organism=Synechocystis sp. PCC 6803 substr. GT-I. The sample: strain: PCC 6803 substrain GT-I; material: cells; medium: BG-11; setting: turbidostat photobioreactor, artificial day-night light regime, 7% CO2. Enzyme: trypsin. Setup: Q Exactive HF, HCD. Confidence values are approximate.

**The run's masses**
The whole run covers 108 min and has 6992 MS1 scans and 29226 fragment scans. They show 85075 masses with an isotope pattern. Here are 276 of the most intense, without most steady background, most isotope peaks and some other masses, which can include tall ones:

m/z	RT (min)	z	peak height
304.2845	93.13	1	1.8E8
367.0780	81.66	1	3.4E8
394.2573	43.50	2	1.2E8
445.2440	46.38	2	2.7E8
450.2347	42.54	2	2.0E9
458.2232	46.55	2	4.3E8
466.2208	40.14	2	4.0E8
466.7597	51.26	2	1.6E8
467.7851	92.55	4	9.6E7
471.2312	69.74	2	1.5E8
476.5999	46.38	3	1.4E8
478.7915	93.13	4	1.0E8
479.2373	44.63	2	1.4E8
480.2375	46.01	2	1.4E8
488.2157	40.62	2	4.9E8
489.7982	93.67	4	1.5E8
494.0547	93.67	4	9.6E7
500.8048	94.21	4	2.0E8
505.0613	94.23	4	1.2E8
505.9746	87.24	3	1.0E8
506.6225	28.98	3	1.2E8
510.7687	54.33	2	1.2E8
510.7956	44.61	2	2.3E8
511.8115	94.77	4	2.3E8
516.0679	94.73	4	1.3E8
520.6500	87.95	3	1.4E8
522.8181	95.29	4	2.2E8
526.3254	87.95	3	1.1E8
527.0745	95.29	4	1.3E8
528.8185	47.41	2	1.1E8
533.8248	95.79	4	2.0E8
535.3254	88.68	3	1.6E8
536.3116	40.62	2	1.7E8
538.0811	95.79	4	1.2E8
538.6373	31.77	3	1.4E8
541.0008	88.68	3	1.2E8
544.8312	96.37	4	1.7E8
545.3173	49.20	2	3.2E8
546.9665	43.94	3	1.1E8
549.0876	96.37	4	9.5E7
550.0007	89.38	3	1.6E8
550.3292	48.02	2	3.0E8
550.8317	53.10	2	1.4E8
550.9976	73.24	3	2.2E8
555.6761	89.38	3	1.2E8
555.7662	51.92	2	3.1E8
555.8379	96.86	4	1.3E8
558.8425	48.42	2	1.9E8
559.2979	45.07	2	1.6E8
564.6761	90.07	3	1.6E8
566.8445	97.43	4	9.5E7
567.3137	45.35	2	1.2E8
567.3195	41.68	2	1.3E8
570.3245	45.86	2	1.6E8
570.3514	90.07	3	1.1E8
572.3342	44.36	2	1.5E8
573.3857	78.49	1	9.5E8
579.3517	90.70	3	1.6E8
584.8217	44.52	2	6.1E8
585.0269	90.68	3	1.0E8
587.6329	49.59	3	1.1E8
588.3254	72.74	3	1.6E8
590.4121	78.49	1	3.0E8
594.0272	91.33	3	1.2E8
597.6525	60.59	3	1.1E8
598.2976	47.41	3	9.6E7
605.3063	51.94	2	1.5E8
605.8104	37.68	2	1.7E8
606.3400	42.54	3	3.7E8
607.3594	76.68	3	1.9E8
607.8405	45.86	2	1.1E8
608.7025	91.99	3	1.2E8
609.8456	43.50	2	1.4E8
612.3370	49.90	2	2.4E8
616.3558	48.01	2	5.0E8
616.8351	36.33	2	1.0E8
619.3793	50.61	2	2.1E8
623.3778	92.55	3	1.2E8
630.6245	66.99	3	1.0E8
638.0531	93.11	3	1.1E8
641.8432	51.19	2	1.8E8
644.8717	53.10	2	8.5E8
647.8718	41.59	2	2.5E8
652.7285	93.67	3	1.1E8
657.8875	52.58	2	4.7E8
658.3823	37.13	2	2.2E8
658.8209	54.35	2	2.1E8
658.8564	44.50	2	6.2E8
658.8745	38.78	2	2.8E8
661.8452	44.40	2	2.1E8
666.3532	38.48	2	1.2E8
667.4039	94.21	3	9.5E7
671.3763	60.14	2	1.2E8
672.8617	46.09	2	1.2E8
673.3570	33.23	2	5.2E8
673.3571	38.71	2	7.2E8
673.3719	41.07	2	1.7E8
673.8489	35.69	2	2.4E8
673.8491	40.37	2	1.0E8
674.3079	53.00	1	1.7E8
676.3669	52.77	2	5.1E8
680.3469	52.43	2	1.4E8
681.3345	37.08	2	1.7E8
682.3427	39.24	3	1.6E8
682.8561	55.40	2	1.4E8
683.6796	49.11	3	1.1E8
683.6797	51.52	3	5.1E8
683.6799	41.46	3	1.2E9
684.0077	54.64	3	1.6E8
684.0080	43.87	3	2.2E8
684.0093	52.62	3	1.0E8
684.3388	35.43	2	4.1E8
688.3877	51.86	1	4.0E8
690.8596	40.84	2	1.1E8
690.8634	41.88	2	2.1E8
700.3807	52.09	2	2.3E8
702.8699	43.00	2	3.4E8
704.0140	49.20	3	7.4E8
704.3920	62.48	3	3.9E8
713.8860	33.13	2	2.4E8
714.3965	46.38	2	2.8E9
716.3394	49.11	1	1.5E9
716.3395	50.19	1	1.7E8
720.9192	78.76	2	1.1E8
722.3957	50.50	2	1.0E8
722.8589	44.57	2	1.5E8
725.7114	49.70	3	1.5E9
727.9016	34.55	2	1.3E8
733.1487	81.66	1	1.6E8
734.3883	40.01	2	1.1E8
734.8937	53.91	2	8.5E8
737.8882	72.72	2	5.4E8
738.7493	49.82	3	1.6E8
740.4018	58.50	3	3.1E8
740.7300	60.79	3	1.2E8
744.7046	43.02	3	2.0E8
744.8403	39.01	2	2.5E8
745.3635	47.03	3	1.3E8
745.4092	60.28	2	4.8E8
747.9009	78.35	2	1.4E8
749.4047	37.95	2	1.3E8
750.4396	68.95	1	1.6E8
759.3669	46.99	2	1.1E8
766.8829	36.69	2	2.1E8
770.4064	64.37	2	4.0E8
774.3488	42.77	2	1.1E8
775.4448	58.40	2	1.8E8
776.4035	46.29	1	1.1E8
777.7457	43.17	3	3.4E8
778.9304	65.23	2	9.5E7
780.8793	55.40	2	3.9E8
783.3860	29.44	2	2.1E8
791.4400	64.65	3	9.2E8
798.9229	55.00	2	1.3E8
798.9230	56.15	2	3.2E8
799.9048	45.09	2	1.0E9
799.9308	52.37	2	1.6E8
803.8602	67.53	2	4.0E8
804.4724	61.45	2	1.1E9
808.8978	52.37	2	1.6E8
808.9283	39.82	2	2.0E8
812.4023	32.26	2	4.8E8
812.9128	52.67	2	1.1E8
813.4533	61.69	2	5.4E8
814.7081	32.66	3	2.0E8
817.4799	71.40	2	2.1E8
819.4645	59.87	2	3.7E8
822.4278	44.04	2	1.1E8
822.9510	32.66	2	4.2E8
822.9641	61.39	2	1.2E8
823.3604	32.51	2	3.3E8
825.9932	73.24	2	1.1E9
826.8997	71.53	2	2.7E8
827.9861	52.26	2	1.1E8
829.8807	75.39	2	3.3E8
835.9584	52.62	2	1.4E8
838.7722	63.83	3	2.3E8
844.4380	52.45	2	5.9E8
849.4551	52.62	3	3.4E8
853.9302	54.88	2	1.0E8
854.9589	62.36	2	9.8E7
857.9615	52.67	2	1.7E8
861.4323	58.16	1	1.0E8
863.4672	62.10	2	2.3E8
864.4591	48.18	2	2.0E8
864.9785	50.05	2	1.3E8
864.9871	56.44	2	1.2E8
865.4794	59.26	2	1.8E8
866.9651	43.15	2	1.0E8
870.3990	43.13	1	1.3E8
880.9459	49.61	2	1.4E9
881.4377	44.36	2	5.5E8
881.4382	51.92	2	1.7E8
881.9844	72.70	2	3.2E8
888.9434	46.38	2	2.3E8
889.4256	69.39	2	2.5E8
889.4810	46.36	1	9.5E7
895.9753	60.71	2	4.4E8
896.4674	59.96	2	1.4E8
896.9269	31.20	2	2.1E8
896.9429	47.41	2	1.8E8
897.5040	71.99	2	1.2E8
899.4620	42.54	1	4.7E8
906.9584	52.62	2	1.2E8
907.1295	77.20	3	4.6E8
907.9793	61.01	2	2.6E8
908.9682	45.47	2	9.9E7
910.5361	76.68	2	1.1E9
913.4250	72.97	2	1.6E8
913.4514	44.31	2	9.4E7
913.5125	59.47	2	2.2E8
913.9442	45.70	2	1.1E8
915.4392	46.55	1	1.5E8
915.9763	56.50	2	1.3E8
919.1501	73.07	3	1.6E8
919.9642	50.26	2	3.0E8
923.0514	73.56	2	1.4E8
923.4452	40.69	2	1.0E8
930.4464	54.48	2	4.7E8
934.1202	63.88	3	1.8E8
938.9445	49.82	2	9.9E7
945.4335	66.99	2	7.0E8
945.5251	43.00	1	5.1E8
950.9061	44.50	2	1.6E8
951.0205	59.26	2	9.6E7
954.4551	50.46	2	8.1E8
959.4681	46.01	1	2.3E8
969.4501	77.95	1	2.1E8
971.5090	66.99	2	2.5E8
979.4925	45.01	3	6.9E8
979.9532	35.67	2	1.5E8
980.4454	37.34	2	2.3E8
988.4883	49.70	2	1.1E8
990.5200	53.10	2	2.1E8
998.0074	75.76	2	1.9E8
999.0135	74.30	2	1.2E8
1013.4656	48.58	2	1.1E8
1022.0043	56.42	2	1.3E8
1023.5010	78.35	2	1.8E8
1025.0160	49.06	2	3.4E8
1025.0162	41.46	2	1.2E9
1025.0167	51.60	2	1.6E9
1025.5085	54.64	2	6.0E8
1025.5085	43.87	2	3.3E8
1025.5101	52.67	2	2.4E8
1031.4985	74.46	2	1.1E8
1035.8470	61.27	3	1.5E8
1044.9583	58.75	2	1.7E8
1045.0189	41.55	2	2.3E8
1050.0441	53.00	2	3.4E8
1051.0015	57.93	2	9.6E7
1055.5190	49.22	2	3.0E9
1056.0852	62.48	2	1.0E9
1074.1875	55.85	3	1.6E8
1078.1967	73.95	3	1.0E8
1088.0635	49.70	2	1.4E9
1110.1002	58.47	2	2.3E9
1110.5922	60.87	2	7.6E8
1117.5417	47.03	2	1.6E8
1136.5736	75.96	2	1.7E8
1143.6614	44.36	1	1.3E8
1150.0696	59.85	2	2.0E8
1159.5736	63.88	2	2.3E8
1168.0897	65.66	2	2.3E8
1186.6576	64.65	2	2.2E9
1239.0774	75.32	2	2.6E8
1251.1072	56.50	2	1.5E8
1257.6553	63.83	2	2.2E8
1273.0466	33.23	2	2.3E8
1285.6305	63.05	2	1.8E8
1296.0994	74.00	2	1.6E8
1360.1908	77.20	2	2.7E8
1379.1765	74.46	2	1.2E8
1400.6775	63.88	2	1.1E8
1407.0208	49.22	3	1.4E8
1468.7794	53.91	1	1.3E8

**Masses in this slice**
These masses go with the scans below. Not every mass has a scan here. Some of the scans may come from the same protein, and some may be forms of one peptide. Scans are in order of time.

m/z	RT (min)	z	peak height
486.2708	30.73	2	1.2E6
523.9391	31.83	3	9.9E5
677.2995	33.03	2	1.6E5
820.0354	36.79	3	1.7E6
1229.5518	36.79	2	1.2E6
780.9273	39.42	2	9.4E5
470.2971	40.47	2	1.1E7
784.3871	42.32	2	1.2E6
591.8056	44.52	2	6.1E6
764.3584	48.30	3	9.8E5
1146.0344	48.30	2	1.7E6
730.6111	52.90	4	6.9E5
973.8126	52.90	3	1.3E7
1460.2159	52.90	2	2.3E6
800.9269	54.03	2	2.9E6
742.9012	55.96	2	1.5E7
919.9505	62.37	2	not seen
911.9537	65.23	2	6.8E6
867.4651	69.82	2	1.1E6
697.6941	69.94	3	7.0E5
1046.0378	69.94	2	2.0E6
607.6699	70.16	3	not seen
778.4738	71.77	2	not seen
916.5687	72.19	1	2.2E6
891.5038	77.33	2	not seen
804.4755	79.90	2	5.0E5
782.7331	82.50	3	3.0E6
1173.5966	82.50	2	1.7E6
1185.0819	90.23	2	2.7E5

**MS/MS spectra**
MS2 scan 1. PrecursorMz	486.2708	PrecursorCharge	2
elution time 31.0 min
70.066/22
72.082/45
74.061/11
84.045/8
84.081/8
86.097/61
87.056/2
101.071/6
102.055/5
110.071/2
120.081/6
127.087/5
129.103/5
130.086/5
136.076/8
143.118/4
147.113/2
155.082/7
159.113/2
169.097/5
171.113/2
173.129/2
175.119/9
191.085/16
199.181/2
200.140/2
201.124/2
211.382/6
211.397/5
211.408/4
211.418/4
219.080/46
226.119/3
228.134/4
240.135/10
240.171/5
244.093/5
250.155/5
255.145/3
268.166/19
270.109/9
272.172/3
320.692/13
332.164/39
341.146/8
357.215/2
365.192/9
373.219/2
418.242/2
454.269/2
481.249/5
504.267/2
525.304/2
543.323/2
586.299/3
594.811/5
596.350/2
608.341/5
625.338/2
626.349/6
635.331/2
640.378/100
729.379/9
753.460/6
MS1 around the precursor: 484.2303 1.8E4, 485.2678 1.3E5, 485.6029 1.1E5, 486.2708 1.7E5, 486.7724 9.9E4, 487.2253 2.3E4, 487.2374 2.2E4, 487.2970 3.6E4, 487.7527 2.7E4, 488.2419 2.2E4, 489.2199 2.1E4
Shortlist:
1. M[+15.9949]ALPAVTPR, near certain, 99%
Source protein: Sll1049 protein (sll1049, P72653)
Ions assigned:
175.12,y1
272.17,y2
373.22,y3
543.32,y5
640.38,y6
320.69,y6++
753.46,y7
219.08,b2
332.16,b3
255.15,y2-NH3
228.13,y4-NH3++
155.08,b2-CH4SO
268.17,b3-CH4SO
191.09,a2
143.12,internal AV-CO
169.10,internal PA
171.11,internal AV
173.13,internal VT-CO
201.12,internal VT
70.07,immonium P
72.08,immonium V
74.06,immonium T
86.10,immonium L/I
Likely interfering peptide: KLDPATVPQDIEK (3+, m/z 485.27): y1 147.11, b3 357.22, b4 454.27, y4 504.27, b5 525.30, b6 626.35, y6 729.38

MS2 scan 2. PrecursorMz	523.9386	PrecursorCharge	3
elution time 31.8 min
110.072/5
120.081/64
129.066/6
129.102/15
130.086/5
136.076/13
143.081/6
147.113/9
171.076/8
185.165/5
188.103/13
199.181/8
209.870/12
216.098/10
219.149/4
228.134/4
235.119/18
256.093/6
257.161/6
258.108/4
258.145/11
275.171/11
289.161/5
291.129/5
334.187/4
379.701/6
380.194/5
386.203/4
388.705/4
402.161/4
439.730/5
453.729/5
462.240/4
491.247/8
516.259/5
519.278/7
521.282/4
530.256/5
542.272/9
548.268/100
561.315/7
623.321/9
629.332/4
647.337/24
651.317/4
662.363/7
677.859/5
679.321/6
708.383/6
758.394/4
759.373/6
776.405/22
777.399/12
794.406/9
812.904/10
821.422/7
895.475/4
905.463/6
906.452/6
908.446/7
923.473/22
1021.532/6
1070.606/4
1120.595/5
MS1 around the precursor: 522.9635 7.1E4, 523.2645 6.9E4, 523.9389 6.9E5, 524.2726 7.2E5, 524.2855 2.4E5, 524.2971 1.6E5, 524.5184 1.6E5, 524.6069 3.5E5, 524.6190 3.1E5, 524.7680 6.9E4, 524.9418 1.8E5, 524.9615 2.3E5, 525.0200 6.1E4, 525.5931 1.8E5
Shortlist:
1. NTPHVINFVGSEQK, near certain, 99%
Source protein: Transcription termination/antitermination protein NusG (nusG, P36265)
Ions assigned:
147.11,y1
275.17,y2
491.25,y4
548.27,y5
647.34,y6
794.41,y7
908.45,y8
1021.53,y9
1120.60,y10
629.33,y11++
677.86,y12++
216.10,b2
662.36,b6
776.41,b7
388.71,b7++
923.47,b8
462.24,b8++
129.10,y1-H2O
130.09,y1-NH3
257.16,y2-H2O
258.15,y2-NH3
386.20,y3-H2O
530.26,y5-H2O
758.39,b7-H2O
759.37,b7-NH3
379.70,b7-H2O++
380.19,b7-NH3++
905.46,b8-H2O
906.45,b8-NH3
453.73,b8-NH3++
188.10,a2
895.48,a8
228.13,internal IN
235.12,internal PH
258.11,internal EQ
334.19,internal PHV
402.16,internal GSEQ
561.32,internal PHVIN
708.38,internal PHVINF
110.07,immonium H
120.08,immonium F

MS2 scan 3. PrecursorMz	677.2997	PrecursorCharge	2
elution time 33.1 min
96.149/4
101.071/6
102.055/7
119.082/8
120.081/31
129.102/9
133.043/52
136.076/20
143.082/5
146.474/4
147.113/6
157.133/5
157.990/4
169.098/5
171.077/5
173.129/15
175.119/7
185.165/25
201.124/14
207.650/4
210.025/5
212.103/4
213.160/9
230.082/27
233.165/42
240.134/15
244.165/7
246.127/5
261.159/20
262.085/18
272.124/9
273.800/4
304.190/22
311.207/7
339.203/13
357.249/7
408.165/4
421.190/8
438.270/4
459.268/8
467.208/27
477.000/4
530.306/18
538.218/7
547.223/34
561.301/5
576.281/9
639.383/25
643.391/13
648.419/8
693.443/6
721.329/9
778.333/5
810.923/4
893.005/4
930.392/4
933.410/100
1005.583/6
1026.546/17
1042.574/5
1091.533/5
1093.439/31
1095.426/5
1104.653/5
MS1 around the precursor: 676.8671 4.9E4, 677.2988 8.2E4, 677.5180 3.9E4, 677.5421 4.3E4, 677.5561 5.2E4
Shortlist:
1. FLC[+57.0215]PDC[+57.0215]EASVR, near certain, 99%
Source protein: Slr1397 protein (slr1397, P73189)
Ions assigned:
175.12,y1
561.30,y5
721.33,y6
933.41,y8
467.21,y8++
1093.44,y9
547.22,y9++
261.16,b2
421.19,b3
538.22,y9-H2O++
233.17,a2
102.06,immonium E
120.08,immonium F
133.04,immonium C(cam)

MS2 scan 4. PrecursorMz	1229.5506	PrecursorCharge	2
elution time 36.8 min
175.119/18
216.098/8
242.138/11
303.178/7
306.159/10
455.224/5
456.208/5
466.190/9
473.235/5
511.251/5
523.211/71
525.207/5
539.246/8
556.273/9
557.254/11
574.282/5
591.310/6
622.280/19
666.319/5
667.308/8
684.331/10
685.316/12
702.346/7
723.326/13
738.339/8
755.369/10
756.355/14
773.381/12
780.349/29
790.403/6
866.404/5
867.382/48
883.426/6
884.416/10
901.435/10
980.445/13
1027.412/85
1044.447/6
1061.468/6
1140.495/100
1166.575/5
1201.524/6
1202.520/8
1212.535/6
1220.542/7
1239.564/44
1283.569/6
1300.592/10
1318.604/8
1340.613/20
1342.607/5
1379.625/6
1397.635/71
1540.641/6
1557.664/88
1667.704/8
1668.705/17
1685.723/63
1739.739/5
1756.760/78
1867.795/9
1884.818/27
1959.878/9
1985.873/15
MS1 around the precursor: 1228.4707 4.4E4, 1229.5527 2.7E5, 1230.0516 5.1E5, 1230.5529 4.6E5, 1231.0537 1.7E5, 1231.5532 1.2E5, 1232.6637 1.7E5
Shortlist:
1. LGSTNTQAQC[+57.0215]GTVLC[+57.0215]SGTVGC[+57.0215]MR, near certain, 99%
Source protein: Putative OxPP cycle protein OpcA (opcA, P73720)
Ions assigned:
175.12,y1
306.16,y2
466.19,y3
523.21,y4
622.28,y5
723.33,y6
780.35,y7
867.38,y8
1027.41,y9
1140.50,y10
1239.56,y11
1340.61,y12
1397.64,y13
1557.66,y14
1685.72,y15
1756.76,y16
1884.82,y17
1985.87,y18
473.24,b5
574.28,b6
702.35,b7
773.38,b8
901.44,b9
1061.47,b10
1318.60,b13
1379.63,y13-H2O
1540.64,y14-NH3
1667.70,y15-H2O
1668.71,y15-NH3
1739.74,y16-NH3
1867.80,y17-NH3
455.22,b5-H2O
456.21,b5-NH3
556.27,b6-H2O
557.25,b6-NH3
684.33,b7-H2O
685.32,b7-NH3
755.37,b8-H2O
756.36,b8-NH3
883.43,b9-H2O
884.42,b9-NH3
1044.45,b10-NH3
1201.52,b12-H2O
1202.52,b12-NH3
1300.59,b13-H2O
1220.54,precursor-H2O++
216.10,internal TN

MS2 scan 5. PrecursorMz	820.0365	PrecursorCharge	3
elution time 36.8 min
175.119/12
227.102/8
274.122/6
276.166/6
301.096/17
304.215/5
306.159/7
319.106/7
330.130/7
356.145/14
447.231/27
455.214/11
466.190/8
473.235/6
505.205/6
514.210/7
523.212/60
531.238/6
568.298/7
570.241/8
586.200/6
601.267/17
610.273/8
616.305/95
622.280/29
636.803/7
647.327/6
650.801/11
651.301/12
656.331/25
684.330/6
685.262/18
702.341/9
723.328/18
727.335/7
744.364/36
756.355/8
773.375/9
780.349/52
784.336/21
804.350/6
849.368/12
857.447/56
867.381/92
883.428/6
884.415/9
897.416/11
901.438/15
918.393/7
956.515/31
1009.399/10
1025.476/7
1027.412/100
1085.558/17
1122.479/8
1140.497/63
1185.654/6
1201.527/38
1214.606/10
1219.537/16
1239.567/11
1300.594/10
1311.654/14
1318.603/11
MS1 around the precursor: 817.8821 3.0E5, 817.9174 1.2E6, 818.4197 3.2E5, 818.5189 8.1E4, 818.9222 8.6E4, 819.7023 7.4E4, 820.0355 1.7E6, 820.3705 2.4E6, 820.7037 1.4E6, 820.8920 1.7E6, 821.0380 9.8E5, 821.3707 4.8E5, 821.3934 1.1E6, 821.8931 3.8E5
The same neutral mass as scan 4, in a different charge state and at about the same time. Recurring here: that scan's y4, y5, y6, y7, y8, y9, y10 and y11.
Shortlist:
1. LGSTNTQAQC[+57.0215]GTVLC[+57.0215]SGTVGC[+57.0215]MR, near certain, 99%
Source protein: Putative OxPP cycle protein OpcA (opcA, P73720)
Ions assigned:
175.12,y1
306.16,y2
466.19,y3
523.21,y4
622.28,y5
723.33,y6
780.35,y7
867.38,y8
1027.41,y9
514.21,y9++
1140.50,y10
1239.57,y11
473.24,b5
702.34,b7
773.38,b8
901.44,b9
1219.54,b12
1318.60,b13
849.37,y8-H2O
1009.40,y9-H2O
505.21,y9-H2O++
1122.48,y10-H2O
684.33,b7-H2O
756.36,b8-NH3
883.43,b9-H2O
884.42,b9-NH3
1201.53,b12-H2O
1300.59,b13-H2O
274.12,internal LC[+57.0215]
301.10,internal C[+57.0215]GT-H2O
319.11,internal C[+57.0215]GT
Likely interfering peptide: VDDPEEVLQPNETR (2+, m/z 820.89): y2 276.17, b3 330.13, y5 616.31, y6 744.36, b7 784.34, y7 857.45, b8 897.42, y8 956.52, b9 1025.48, y9 1085.56, y10 1214.61, y11 1311.65

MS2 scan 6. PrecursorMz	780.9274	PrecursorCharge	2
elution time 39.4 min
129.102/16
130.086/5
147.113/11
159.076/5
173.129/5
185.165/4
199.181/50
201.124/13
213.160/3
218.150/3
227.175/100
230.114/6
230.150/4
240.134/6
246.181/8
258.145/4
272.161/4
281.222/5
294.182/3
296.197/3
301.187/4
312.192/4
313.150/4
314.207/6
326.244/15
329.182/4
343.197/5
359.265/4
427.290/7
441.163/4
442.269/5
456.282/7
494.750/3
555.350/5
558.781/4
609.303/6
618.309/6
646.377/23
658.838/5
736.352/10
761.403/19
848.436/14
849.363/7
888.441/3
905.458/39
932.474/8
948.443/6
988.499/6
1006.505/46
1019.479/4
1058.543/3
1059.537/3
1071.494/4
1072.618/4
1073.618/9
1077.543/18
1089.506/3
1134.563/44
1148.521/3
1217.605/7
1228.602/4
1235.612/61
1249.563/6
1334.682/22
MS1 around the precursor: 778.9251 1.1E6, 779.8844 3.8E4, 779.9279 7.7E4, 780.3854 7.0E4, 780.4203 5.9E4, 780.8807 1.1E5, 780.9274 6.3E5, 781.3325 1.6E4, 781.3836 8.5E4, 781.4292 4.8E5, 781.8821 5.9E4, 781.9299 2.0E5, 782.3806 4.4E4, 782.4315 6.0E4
Shortlist:
1. ILVTGATGSN[+0.9840]GTEIVK, near certain, 99%
Source protein: Slr0317 protein (slr0317, Q55924)
Ions assigned:
147.11,y1
246.18,y2
359.27,y3
646.38,y6
761.40,y7
848.44,y8
905.46,y9
1006.51,y10
1077.54,y11
1134.56,y12
1235.61,y13
618.31,y13++
1334.68,y14
227.18,b2
326.24,b3
427.29,b4
555.35,b6
129.10,y1-H2O
130.09,y1-NH3
988.50,y10-H2O
494.75,y10-H2O++
1059.54,y11-H2O
558.78,y12-H2O++
1217.61,y13-H2O
609.30,y13-H2O++
658.84,y14-H2O++
199.18,a2
159.08,internal TG
173.13,internal VT-CO
185.17,internal LV-CO
201.12,internal VT
213.16,internal LV
230.11,internal TGA
240.13,internal VTG-H2O
258.15,internal VTG
296.20,internal LVT-H2O
314.21,internal LVT
329.18,internal VTGA

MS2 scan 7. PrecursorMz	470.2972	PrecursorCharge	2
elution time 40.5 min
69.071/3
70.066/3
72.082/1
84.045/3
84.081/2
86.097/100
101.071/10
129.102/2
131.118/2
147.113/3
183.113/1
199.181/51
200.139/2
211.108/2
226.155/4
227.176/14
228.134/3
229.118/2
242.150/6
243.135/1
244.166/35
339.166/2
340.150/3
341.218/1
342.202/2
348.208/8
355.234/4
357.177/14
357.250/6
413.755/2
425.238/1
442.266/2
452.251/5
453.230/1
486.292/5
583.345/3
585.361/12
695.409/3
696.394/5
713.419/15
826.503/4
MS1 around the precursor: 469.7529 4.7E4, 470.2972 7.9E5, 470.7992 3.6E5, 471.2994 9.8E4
Shortlist:
1. ILQVEIPK, near certain, 99%
Source protein: Transcription termination/antitermination protein NusG (nusG, P36265)
Ions assigned:
147.11,y1
244.17,y2
357.25,y3
486.29,y4
585.36,y5
713.42,y6
826.50,y7
413.76,y7++
227.18,b2
355.23,b3
583.35,b5
129.10,y1-H2O
226.16,y2-H2O
695.41,y6-H2O
696.39,y6-NH3
348.21,y6-H2O++
199.18,a2
200.14,internal QV-CO
211.11,internal VE-H2O
228.13,internal QV
229.12,internal VE
242.15,internal LQ
243.14,internal EI
339.17,internal QVE-H2O
341.22,internal LQV
342.20,internal VEI
357.18,internal QVE
70.07,immonium P
72.08,immonium V
84.05,immonium E-H2O
84.08,immonium K-NH3
86.10,immonium L/I
101.07,immonium Q

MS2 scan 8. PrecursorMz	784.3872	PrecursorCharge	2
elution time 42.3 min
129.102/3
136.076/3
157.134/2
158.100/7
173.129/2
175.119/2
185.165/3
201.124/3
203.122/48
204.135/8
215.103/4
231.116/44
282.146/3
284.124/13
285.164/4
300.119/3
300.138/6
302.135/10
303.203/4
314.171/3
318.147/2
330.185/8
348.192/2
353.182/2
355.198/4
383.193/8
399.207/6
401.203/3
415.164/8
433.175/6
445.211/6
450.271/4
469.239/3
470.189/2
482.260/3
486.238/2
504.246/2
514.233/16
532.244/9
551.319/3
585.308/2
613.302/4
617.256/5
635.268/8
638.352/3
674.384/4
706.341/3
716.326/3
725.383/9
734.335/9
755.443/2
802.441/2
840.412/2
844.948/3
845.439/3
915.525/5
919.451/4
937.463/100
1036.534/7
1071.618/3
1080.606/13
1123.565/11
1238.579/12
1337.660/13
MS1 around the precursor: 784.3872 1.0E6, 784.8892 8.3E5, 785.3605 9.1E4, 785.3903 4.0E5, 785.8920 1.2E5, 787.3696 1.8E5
Shortlist:
1. MVVDSVPDSSTFVGK, near certain, 99%
Source protein: Sll1049 protein (sll1049, P72653)
Ions assigned:
204.14,y2
303.20,y3
450.27,y4
551.32,y5
638.35,y6
725.38,y7
840.41,y8
937.46,y9
469.24,y9++
1036.53,y10
1123.57,y11
1337.66,y13
231.12,b2
330.19,b3
445.21,b4
532.24,b5
129.10,y1-H2O
919.45,y9-H2O
514.23,b5-H2O
613.30,b6-H2O
203.12,a2
504.25,a5
215.10,internal VD
284.12,internal VDS-H2O
300.12,internal PDS
302.14,internal VDS
314.17,internal VVD
348.19,internal TFV
401.20,internal VVDS
635.27,internal PDSSTF

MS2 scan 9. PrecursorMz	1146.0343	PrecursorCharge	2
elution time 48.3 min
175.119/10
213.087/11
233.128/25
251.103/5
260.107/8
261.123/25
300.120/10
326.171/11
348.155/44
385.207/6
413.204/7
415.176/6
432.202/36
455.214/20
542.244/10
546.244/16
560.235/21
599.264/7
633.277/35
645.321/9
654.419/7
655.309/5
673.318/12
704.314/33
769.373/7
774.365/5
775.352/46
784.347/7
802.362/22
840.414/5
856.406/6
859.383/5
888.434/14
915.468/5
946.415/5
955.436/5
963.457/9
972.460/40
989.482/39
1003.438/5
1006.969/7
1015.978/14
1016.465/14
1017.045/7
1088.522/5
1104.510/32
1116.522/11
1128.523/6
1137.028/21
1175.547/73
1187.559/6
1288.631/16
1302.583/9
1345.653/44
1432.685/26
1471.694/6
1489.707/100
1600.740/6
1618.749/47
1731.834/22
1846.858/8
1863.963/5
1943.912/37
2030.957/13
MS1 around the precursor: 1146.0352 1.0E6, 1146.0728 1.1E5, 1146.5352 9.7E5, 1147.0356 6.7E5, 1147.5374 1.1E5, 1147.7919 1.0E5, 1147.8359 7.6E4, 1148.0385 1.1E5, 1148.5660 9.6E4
Shortlist:
1. PYSPDLEGSGIADTIAASNPC[+57.0215]R, near certain, 99%
Source protein: Putative OxPP cycle protein OpcA (opcA, P73720)
Ions assigned:
175.12,y1
432.20,y3
546.24,y4
633.28,y5
704.31,y6
775.35,y7
888.43,y8
989.48,y9
1104.51,y10
1175.55,y11
1288.63,y12
1345.65,y13
1432.69,y14
1489.71,y15
1618.75,y16
1731.83,y17
1846.86,y18
1943.91,y19
972.46,y19++
2030.96,y20
1015.98,y20++
261.12,b2
348.16,b3
560.24,b5
673.32,b6
802.36,b7
859.38,b8
946.42,b9
1003.44,b10
1116.52,b11
1187.56,b12
1302.58,b13
415.18,y3-NH3
1471.69,y15-H2O
1600.74,y16-H2O
963.46,y19-H2O++
1006.97,y20-H2O++
655.31,b6-H2O
784.35,b7-H2O
233.13,a2
645.32,a6
774.37,a7
1088.52,a11
1137.03,precursor-H2O++
213.09,internal PD
251.10,internal YS
300.12,internal SPD
326.17,internal PDL
413.20,internal SPDL
455.21,internal PDLE
599.26,internal PDLEGS

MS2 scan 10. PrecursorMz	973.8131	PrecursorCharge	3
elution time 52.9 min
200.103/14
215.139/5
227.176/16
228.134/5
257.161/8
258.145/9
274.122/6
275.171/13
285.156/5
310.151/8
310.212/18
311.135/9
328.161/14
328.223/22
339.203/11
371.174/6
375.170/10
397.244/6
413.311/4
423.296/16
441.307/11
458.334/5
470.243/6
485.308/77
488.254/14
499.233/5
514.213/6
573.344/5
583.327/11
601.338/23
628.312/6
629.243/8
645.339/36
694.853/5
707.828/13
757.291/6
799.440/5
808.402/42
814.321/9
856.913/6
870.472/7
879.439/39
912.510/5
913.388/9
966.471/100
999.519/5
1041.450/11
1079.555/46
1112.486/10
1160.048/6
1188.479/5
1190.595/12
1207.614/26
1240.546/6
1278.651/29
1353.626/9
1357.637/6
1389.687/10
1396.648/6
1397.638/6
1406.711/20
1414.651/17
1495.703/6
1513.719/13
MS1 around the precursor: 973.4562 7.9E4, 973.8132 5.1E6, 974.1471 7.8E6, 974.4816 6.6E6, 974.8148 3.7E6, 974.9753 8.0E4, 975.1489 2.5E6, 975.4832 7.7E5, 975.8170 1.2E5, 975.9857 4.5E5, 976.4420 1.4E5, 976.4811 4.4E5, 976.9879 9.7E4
Shortlist:
1. IITLC[+57.0215]PTAEDDQGVQAQLSAYC[+57.0215]PIQK, near certain, 99%
Source protein: Putative OxPP cycle protein OpcA (opcA, P73720)
Ions assigned:
275.17,y2
485.31,y4
645.34,y5
808.40,y6
879.44,y7
966.47,y8
1079.56,y9
1207.61,y10
1278.65,y11
1406.71,y12
1160.05,y21++
227.18,b2
328.22,b3
441.31,b4
601.34,b5
799.44,b7
870.47,b8
999.52,b9
1357.64,b12
1414.65,b13
1513.72,b14
257.16,y2-H2O
258.15,y2-NH3
628.31,y5-NH3
1190.60,y10-NH3
1389.69,y12-NH3
694.85,y12-H2O++
310.21,b3-H2O
423.30,b4-H2O
583.33,b5-H2O
1396.65,b13-H2O
1397.64,b13-NH3
1495.70,b14-H2O
413.31,a4
573.34,a5
200.10,internal QA
215.14,internal IT
228.13,internal VQ
274.12,internal LC[+57.0215]
285.16,internal QGV
328.16,internal QAQ
339.20,internal PIQ
371.17,internal LC[+57.0215]P
375.17,internal TLC[+57.0215]
488.25,internal ITLC[+57.0215]
499.23,internal C[+57.0215]PIQ
514.21,internal PTAED
629.24,internal PTAEDD

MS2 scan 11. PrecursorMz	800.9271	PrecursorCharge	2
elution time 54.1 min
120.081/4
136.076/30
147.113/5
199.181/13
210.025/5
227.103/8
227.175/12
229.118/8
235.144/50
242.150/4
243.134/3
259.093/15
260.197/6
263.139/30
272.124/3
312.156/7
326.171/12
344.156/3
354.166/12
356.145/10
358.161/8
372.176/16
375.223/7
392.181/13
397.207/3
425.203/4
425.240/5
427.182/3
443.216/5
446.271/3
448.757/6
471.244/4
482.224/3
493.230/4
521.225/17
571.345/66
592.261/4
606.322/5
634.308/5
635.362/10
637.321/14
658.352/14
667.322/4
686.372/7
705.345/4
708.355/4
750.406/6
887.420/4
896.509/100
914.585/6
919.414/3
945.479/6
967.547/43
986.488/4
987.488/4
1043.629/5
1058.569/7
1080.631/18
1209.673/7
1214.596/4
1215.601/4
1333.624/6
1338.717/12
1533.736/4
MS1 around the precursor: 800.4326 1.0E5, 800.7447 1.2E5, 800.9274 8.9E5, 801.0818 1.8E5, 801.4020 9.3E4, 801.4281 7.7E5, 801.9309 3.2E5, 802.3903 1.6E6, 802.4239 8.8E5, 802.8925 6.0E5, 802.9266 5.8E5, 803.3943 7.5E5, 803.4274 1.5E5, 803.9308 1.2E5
Shortlist:
1. YVEELAPLDPVDLK, near certain, 99%
Source protein: Sll1049 protein (sll1049, P72653)
Ions assigned:
147.11,y1
260.20,y2
375.22,y3
571.35,y5
686.37,y6
896.51,y8
448.76,y8++
967.55,y9
1080.63,y10
1209.67,y11
1338.72,y12
263.14,b2
392.18,b3
521.23,b4
634.31,b5
705.35,b6
235.14,a2
493.23,a4
229.12,internal VE
243.13,internal EL
259.09,internal EE
312.16,internal DPV
326.17,internal PLD
354.17,internal EEL-H2O
358.16,internal VEE
372.18,internal EEL
397.21,internal APLD
425.24,internal LDPV
427.18,internal DPVD
443.22,internal EELA
471.24,internal VEEL
637.32,internal PLDPVD
136.08,immonium Y

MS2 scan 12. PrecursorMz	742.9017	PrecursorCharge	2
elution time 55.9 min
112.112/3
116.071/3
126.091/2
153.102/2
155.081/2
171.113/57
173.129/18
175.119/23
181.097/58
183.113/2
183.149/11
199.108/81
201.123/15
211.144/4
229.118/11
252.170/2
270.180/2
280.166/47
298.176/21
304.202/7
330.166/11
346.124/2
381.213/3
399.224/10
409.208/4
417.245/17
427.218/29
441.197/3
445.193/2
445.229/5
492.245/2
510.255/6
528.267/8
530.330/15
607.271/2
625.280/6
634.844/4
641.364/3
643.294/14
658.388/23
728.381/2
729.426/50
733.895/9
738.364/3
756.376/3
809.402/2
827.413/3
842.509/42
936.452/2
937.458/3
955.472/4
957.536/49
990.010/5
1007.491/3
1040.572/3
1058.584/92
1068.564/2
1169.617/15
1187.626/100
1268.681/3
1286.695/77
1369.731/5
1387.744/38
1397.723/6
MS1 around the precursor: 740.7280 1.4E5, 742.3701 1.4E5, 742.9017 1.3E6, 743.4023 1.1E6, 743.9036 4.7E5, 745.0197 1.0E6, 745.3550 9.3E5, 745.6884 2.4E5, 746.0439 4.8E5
Shortlist:
1. PTVETDLAQILER, near certain, 99%
Source protein: Phosphomannomutase (slr5051, Q6ZES9)
Ions assigned:
175.12,y1
417.25,y3
530.33,y4
658.39,y5
729.43,y6
842.51,y7
957.54,y8
1058.58,y9
1187.63,y10
1286.70,y11
1387.74,y12
199.11,b2
298.18,b3
427.22,b4
528.27,b5
643.29,b6
756.38,b7
827.41,b8
955.47,b9
1068.56,b10
641.36,y5-NH3
1040.57,y9-H2O
1169.62,y10-H2O
1268.68,y11-H2O
634.84,y11-H2O++
1369.73,y12-H2O
181.10,b2-H2O
280.17,b3-H2O
409.21,b4-H2O
510.26,b5-H2O
625.28,b6-H2O
738.36,b7-H2O
809.40,b8-H2O
937.46,b9-H2O
171.11,a2
270.18,a3
399.22,a4
728.38,a7
733.90,precursor-H2O++
173.13,internal TV-CO
183.11,internal TV-H2O
201.12,internal TV
229.12,internal VE
330.17,internal TVE
346.12,internal ETD
445.19,internal VETD

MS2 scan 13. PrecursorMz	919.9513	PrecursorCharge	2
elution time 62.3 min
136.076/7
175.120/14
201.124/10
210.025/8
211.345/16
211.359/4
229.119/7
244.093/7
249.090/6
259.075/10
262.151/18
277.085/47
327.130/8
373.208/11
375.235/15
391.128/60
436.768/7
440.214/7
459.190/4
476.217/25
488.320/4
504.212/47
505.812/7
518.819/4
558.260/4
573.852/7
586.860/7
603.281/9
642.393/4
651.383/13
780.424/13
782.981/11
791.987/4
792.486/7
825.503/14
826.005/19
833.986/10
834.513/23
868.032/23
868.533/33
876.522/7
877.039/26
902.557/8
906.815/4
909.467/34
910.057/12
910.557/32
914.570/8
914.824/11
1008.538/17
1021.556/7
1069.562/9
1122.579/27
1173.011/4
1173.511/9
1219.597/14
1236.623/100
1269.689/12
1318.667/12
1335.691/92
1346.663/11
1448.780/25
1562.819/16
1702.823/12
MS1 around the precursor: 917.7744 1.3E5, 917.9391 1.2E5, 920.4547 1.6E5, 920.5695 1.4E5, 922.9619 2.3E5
Shortlist:
1. M[+15.9949]ENIVNNVEEYLLSR, near certain, 99%
Source protein: Ssl1918 protein (ssl1918, P73031)
Ions assigned:
175.12,y1
262.15,y2
375.24,y3
488.32,y4
651.38,y5
780.42,y6
909.47,y7
1008.54,y8
1122.58,y9
1236.62,y10
1335.69,y11
1448.78,y12
1562.82,y13
277.09,b2
391.13,b3
504.21,b4
603.28,b5
1219.60,y10-NH3
1318.67,y11-NH3
259.08,b2-H2O
327.13,b3-CH4SO
440.21,b4-CH4SO
249.09,a2
476.22,a4
201.12,internal LS
229.12,internal VE
244.09,internal EN
136.08,immonium Y

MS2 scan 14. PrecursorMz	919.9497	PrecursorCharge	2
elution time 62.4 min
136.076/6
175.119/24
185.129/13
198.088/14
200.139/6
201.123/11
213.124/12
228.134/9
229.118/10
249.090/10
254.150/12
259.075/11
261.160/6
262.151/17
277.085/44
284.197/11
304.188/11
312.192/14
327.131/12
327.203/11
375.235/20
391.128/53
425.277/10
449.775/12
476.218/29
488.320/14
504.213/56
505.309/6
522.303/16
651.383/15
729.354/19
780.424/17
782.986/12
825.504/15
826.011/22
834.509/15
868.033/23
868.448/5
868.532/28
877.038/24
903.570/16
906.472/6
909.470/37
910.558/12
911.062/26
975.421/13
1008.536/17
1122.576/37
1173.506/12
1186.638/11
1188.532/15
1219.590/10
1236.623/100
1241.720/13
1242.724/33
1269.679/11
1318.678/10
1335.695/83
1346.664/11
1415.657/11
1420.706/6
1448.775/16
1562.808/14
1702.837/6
Same precursor as scan 13 and at about the same time. Shared peaks include that scan's y6, y7, y8, y9, y10, y11, y12 and y13.
Shortlist:
1. M[+15.9949]ENIVNNVEEYLLSR, near certain, 99%
Source protein: Ssl1918 protein (ssl1918, P73031)
Ions assigned:
175.12,y1
262.15,y2
375.24,y3
488.32,y4
651.38,y5
780.42,y6
909.47,y7
1008.54,y8
1122.58,y9
1236.62,y10
1335.70,y11
1448.78,y12
1562.81,y13
277.09,b2
391.13,b3
504.21,b4
1188.53,b10
1219.59,y10-NH3
259.08,b2-H2O
327.13,b3-CH4SO
249.09,a2
476.22,a4
200.14,internal NI-CO
201.12,internal LS
228.13,internal NI
229.12,internal VE
327.20,internal NIV
136.08,immonium Y

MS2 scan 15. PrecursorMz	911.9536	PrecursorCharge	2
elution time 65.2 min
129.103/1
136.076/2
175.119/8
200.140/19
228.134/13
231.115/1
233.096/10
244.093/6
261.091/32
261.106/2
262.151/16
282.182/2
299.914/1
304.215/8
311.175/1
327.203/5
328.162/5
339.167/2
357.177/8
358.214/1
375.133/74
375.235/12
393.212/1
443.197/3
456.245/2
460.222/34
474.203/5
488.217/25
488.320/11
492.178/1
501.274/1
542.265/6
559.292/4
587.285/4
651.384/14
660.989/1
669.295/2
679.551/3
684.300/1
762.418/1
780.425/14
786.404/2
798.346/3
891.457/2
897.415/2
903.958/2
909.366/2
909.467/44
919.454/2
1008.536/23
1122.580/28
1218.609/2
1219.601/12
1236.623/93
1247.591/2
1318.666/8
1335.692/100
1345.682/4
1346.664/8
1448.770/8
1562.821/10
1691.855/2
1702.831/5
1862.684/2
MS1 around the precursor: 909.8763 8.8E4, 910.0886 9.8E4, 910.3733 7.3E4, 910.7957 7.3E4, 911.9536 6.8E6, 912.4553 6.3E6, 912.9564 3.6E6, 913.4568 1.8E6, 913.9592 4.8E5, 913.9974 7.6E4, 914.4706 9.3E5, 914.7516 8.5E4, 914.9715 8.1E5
Compared with scan 14, the neutral mass is about 15.99 Da lighter. Recurring here: that scan's y6, y7, y8, y9, y10, y11, y12 and y13. Shifted by that mass: that scan's b2 to 261.09, b3 to 375.13, b4 to 488.22.
Shortlist:
1. MENIVNNVEEYLLSR, near certain, 99%
Source protein: Ssl1918 protein (ssl1918, P73031)
Ions assigned:
175.12,y1
262.15,y2
375.24,y3
488.32,y4
651.38,y5
780.43,y6
909.47,y7
1008.54,y8
1122.58,y9
1236.62,y10
1335.69,y11
1448.77,y12
1562.82,y13
1691.86,y14
261.09,b2
375.13,b3
488.22,b4
587.29,b5
762.42,y6-H2O
891.46,y7-H2O
1218.61,y10-H2O
1219.60,y10-NH3
1318.67,y11-NH3
684.30,b6-NH3
798.35,b7-NH3
897.42,b8-NH3
233.10,a2
460.22,a4
559.29,a5
200.14,internal NI-CO
228.13,internal NI
244.09,internal EN
327.20,internal NIV
328.16,internal VNN
339.17,internal ENI-H2O
357.18,internal ENI
456.25,internal ENIV
136.08,immonium Y

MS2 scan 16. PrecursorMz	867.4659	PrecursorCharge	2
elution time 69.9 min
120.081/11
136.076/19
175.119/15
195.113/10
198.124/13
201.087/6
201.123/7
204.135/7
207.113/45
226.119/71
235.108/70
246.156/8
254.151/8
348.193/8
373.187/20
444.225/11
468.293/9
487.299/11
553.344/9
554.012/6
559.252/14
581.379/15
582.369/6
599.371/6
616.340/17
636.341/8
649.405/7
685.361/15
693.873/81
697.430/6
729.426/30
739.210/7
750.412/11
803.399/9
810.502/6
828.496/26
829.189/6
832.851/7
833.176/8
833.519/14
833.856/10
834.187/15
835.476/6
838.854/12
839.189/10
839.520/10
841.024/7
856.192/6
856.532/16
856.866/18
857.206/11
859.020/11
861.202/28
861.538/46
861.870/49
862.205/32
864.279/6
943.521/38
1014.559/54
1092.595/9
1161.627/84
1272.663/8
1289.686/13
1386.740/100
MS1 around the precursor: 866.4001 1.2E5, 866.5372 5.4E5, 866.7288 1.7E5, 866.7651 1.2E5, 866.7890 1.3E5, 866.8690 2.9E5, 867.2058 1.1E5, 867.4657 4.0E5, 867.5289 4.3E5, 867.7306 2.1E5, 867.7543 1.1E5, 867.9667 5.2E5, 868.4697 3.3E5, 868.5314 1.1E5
Shortlist:
1. AYLPQFADVLEQLAR, near certain, 99%
Source protein: Glutathione hydrolase proenzyme (ggt, P74181)
Ions assigned:
175.12,y1
246.16,y2
487.30,y4
616.34,y5
729.43,y6
828.50,y7
943.52,y8
1014.56,y9
1161.63,y10
1289.69,y11
1386.74,y12
693.87,y12++
750.41,y13++
235.11,b2
348.19,b3
1272.66,y11-NH3
636.34,y11-H2O++
685.36,y12-NH3++
207.11,a2
198.12,internal PQ-CO
226.12,internal PQ
373.19,internal PQF
444.23,internal PQFA
559.25,internal PQFAD
120.08,immonium F
136.08,immonium Y

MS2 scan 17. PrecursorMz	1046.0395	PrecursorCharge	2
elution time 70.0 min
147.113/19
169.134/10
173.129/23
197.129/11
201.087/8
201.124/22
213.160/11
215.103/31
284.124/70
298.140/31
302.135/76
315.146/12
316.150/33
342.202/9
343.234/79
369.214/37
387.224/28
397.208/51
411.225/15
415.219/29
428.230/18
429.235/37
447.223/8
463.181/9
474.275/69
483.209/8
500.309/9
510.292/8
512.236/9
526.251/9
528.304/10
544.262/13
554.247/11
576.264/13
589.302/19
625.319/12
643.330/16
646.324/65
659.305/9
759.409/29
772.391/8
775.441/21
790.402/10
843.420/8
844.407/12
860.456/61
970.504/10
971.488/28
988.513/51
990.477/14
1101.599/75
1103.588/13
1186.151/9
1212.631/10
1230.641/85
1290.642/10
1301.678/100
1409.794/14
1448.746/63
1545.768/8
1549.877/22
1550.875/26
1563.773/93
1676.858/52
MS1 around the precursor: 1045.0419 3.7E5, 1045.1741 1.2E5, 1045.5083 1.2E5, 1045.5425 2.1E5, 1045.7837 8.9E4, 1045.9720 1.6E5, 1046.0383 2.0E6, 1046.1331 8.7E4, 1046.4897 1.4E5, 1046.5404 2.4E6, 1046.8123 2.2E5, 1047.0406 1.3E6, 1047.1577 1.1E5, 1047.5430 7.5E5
Shortlist:
1. VDSILDFAELQTLGDMPVK, near certain, 99%
Source protein: ATP-binding protein (rfbB, P74730)
Ions assigned:
147.11,y1
343.23,y3
474.28,y4
589.30,y5
646.32,y6
759.41,y7
860.46,y8
988.51,y9
1101.60,y10
1230.64,y11
1301.68,y12
1448.75,y13
1563.77,y14
1676.86,y15
215.10,b2
302.14,b3
415.22,b4
528.30,b5
643.33,b6
790.40,b7
990.48,b9
970.50,y9-H2O
971.49,y9-NH3
1212.63,y11-H2O
1545.77,y14-H2O
284.12,b3-H2O
397.21,b4-H2O
510.29,b5-H2O
625.32,b6-H2O
772.39,b7-H2O
843.42,b8-H2O
387.22,a4
500.31,a5
169.13,internal PV-CO
173.13,internal SI-CO
197.13,internal PV
201.09,internal AE
201.12,internal SI
298.14,internal DSI-H2O
316.15,internal DSI
342.20,internal ILD
429.24,internal DSIL
447.22,internal LDFA
463.18,internal DFAE

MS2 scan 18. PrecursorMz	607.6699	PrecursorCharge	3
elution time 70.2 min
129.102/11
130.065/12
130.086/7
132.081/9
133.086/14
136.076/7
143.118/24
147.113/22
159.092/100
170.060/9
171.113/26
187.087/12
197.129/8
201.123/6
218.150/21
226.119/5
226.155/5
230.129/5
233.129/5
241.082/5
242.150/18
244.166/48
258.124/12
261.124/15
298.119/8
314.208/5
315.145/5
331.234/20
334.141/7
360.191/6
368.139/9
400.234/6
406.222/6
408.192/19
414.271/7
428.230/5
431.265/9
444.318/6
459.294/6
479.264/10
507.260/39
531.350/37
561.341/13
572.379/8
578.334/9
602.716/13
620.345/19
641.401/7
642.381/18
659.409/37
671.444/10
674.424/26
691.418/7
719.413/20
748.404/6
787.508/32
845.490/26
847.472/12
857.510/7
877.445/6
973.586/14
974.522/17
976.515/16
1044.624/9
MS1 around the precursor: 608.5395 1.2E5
Shortlist:
1. VPYFVLQEWQSLLAK, near certain, 98%
Source protein: Slr1260 protein (slr1260, P73800)
Ions assigned:
147.11,y1
218.15,y2
331.23,y3
444.32,y4
531.35,y5
659.41,y6
845.49,y7
974.52,y8
197.13,b2
360.19,b3
507.26,b4
719.41,b6
847.47,b7
976.52,b8
129.10,y1-H2O
130.09,y1-NH3
201.12,y2-NH3
314.21,y3-NH3
641.40,y6-H2O
642.38,y6-NH3
479.26,a4
691.42,a6
233.13,internal PY-CO
242.15,internal LQ
261.12,internal PY
315.15,internal WQ
408.19,internal PYF
620.35,internal PYFVL
748.40,internal PYFVLQ
136.08,immonium Y
159.09,immonium W

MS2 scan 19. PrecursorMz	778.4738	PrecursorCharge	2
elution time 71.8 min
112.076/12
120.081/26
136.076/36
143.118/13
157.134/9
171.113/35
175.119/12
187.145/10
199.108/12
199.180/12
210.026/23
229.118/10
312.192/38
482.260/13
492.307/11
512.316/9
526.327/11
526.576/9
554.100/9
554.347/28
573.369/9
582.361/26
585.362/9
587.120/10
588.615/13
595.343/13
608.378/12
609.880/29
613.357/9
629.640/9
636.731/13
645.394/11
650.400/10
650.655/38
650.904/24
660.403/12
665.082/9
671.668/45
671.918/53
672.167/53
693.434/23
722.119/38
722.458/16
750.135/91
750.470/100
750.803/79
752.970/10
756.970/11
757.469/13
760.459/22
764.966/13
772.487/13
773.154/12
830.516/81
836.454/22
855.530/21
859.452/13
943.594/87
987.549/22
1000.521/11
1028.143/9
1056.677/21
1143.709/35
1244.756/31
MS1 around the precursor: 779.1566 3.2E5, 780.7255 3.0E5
Shortlist:
1. TPLTSIIGLSATLLR, near certain, 99%
Source protein: Circadian input-output histidine kinase CikA (cikA, P74111)
Ions assigned:
175.12,y1
573.37,y5
660.40,y6
830.52,y8
943.59,y9
1056.68,y10
1143.71,y11
1244.76,y12
199.11,b2
312.19,b3
613.36,b6
482.26,b5-H2O
595.34,b6-H2O
171.11,a2
585.36,a6

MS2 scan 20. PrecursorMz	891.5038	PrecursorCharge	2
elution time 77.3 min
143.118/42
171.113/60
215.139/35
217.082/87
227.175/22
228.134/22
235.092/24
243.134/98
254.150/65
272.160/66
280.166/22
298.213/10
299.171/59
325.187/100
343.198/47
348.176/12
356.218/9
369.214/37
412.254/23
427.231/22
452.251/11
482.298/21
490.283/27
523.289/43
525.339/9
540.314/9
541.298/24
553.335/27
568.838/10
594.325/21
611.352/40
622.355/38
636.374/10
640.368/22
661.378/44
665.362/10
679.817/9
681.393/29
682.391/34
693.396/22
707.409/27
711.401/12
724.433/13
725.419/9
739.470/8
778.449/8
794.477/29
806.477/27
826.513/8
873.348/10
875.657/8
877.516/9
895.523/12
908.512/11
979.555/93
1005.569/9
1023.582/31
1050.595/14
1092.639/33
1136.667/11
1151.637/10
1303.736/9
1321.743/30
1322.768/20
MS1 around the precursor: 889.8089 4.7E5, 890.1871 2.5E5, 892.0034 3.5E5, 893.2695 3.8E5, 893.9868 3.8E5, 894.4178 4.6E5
Shortlist:
1. AVTAPTVALAQINALLES, near certain, 99%
Source protein: Ribosomal RNA small subunit methyltransferase E (rsmE, P72667)
Ions assigned:
235.09,y2
348.18,y3
171.11,b2
272.16,b3
343.20,b4
541.30,b6
640.37,b7
711.40,b8
895.52,b10
1023.58,b11
1136.67,b12
1321.74,b14
217.08,y2-H2O
254.15,b3-H2O
325.19,b4-H2O
523.29,b6-H2O
622.36,b7-H2O
693.40,b8-H2O
806.48,b9-H2O
877.52,b10-H2O
1005.57,b11-H2O
1303.74,b14-H2O
143.12,a2
215.14,internal LE-CO
227.18,internal LL
228.13,internal IN
243.13,internal LE
298.21,internal ALL
299.17,internal INA
356.22,internal LLE
369.21,internal VTAP
412.25,internal INAL
427.23,internal AQIN
482.30,internal PTVAL
553.34,internal PTVALA

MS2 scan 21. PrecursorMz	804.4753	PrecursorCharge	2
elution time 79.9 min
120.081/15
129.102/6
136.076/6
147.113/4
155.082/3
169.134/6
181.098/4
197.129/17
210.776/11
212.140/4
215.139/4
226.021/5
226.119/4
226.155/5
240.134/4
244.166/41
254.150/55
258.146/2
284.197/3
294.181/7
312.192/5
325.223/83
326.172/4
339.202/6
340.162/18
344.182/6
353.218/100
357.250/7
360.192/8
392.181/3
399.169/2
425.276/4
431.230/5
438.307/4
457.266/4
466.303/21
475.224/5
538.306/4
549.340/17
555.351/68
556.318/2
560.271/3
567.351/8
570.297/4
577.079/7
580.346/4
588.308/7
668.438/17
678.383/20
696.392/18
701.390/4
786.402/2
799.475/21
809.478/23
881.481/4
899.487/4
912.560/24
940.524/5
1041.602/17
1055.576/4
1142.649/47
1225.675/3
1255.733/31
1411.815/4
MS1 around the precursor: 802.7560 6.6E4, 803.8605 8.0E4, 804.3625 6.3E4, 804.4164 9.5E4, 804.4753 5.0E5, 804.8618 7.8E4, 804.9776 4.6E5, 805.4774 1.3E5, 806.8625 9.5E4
Shortlist:
1. [+26.0157]-IGGVITELMLPTLPK, very likely, 90%
Source protein: Putative OxPP cycle protein OpcA (opcA, P73720)
Ions assigned:
147.11,y1
244.17,y2
357.25,y3
555.35,y5
668.44,y6
799.48,y7
912.56,y8
1041.60,y9
1142.65,y10
1255.73,y11
1411.82,y13
197.13,b2
254.15,b3
353.22,b4
466.30,b5
567.35,b6
696.39,b7
809.48,b8
940.52,b9
129.10,y1-H2O
549.34,b6-H2O
678.38,b7-H2O
169.13,a2
226.16,a3
325.22,a4
438.31,a5
215.14,internal IT
294.18,internal LPT-H2O
312.19,internal LPT
326.17,internal ITE-H2O
344.18,internal ITE
425.28,internal LPTL
457.27,internal ITEL
475.22,internal TELM

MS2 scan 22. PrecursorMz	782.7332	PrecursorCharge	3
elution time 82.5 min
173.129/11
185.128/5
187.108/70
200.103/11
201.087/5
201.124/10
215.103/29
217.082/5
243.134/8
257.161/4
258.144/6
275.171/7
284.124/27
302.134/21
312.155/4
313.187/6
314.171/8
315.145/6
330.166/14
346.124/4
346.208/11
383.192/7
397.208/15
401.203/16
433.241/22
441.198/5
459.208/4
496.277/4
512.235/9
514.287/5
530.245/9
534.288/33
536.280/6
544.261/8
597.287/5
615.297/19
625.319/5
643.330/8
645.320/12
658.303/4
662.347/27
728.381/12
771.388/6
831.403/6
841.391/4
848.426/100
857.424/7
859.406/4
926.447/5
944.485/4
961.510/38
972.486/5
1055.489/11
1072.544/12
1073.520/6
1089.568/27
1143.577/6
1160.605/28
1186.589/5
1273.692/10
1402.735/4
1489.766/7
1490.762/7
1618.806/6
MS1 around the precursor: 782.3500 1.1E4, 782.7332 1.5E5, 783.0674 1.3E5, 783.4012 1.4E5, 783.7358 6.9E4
Shortlist:
1. DVSLEAIESELAQIWQTSAQK, near certain, 99%
Source protein: Putative OxPP cycle protein OpcA (opcA, P73720)
Ions assigned:
275.17,y2
346.21,y3
433.24,y4
534.29,y5
662.35,y6
848.43,y7
961.51,y8
1089.57,y9
1160.61,y10
1273.69,y11
1402.74,y12
1489.77,y13
1618.81,y14
215.10,b2
302.13,b3
544.26,b5
615.30,b6
728.38,b7
857.42,b8
1186.59,b11
257.16,y2-H2O
258.14,y2-NH3
645.32,y6-NH3
831.40,y7-NH3
944.49,y8-NH3
1072.54,y9-NH3
536.28,y9-H2O++
1143.58,y10-NH3
284.12,b3-H2O
397.21,b4-H2O
597.29,b6-H2O
926.45,b9-H2O
1055.49,b10-H2O
187.11,a2
173.13,internal SL-CO
185.13,internal AI
200.10,internal AQ
201.09,internal EA
201.12,internal SL
217.08,internal ES
243.13,internal LE
312.16,internal SLE-H2O
313.19,internal LAQ
314.17,internal LEA
315.15,internal WQ
330.17,internal SLE
346.12,internal ESE
401.20,internal SLEA
459.21,internal IESE
1490.76,y13 isotope

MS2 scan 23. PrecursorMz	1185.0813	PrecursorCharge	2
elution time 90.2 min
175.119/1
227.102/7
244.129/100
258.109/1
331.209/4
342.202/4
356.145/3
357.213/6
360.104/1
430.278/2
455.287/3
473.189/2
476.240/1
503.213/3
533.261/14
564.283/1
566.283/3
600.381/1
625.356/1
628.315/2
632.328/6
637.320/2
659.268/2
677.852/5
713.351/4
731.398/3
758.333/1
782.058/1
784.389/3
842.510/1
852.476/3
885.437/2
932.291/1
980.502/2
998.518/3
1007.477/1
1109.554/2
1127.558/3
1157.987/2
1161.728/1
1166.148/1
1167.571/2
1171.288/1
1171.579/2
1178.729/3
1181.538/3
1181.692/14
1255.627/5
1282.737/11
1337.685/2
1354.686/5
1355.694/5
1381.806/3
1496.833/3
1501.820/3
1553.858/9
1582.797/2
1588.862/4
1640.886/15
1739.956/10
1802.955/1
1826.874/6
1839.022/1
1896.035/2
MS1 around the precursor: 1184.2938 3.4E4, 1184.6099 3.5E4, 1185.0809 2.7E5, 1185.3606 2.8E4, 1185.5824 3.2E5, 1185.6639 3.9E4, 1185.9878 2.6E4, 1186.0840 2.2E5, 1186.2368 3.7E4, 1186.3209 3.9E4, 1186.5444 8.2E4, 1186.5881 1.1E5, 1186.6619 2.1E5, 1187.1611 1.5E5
Shortlist:
1. FPEEPIATLEQVLDEDWLPQ, near certain, 99%
Source protein: Slr1814 protein (slr1814, P73699)
Ions assigned:
244.13,y2
357.21,y3
503.21,b4
713.35,b6
784.39,b7
885.44,b8
998.52,b9
1127.56,b10
1255.63,b11
1354.69,b12
1582.80,b14
1826.87,b16
227.10,y2-NH3
980.50,b9-H2O
1109.55,b10-H2O
258.11,internal EQ
356.15,internal PEE
360.10,internal DED
473.19,internal LDED
566.28,internal PEEPI
625.36,internal PIATLE
637.32,internal PEEPIA
1355.69,b12 isotope

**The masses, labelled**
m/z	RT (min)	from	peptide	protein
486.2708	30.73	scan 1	M[+15.9949]ALPAVTPR	Sll1049 protein (P72653)
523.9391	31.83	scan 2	NTPHVINFVGSEQK	nusG
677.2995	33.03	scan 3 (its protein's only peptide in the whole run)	FLC[+57.0215]PDC[+57.0215]EASVR	Slr1397 protein (P73189) (rests on one peptide)
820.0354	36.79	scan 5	LGSTNTQAQC[+57.0215]GTVLC[+57.0215]SGTVGC[+57.0215]MR	opcA
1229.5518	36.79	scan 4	LGSTNTQAQC[+57.0215]GTVLC[+57.0215]SGTVGC[+57.0215]MR	opcA
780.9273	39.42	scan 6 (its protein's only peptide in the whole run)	ILVTGATGSN[+0.9840]GTEIVK	Slr0317 protein (Q55924) (rests on one peptide)
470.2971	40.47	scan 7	ILQVEIPK	nusG
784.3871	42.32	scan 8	MVVDSVPDSSTFVGK	Sll1049 protein (P72653)
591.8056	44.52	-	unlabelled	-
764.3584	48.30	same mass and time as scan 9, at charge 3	PYSPDLEGSGIADTIAASNPC[+57.0215]R	opcA
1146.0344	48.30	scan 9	PYSPDLEGSGIADTIAASNPC[+57.0215]R	opcA
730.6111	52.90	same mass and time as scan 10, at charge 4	IITLC[+57.0215]PTAEDDQGVQAQLSAYC[+57.0215]PIQK	opcA
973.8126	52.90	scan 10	IITLC[+57.0215]PTAEDDQGVQAQLSAYC[+57.0215]PIQK	opcA
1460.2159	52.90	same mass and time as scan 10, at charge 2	IITLC[+57.0215]PTAEDDQGVQAQLSAYC[+57.0215]PIQK	opcA
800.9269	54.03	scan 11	YVEELAPLDPVDLK	Sll1049 protein (P72653)
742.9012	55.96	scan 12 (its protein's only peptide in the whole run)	PTVETDLAQILER	Phosphomannomutase (Q6ZES9) (rests on one peptide)
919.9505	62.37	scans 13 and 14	M[+15.9949]ENIVNNVEEYLLSR	Ssl1918 protein (P73031)
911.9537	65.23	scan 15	MENIVNNVEEYLLSR	Ssl1918 protein (P73031)
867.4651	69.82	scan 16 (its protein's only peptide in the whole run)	AYLPQFADVLEQLAR	ggt (rests on one peptide)
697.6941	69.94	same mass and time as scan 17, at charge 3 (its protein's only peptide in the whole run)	VDSILDFAELQTLGDMPVK	rfbB (rests on one peptide)
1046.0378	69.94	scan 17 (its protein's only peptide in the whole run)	VDSILDFAELQTLGDMPVK	rfbB (rests on one peptide)
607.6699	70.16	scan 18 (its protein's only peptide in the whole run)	VPYFVLQEWQSLLAK	Slr1260 protein (P73800) (rests on one peptide)
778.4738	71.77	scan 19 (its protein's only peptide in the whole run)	TPLTSIIGLSATLLR	cikA (rests on one peptide)
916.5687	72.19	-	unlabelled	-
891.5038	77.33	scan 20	AVTAPTVALAQINALLES	rsmE
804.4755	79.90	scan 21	[+26.0157]-IGGVITELMLPTLPK	opcA
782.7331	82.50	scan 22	DVSLEAIESELAQIWQTSAQK	opcA
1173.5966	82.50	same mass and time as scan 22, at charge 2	DVSLEAIESELAQIWQTSAQK	opcA
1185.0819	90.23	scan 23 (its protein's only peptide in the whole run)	FPEEPIATLEQVLDEDWLPQ	Slr1814 protein (P73699) (rests on one peptide)

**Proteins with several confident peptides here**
- Scans 1, 8 and 11: 3 peptides of Sll1049 protein (sll1049, P72653). These scans cover residues 3-17, 265-278 and 284-292 of its 564 residues.
- Scans 2 and 7: 2 peptides of Transcription termination/antitermination protein NusG (nusG, P36265). These scans cover residues 53-60 and 100-113 of its 205 residues.
- Scans 4, 5, 9, 10, 21 and 22: 5 peptides of Putative OxPP cycle protein OpcA (opcA, P73720). These scans cover residues 35-55, 149-196, 220-234 and 396-418 of its 475 residues.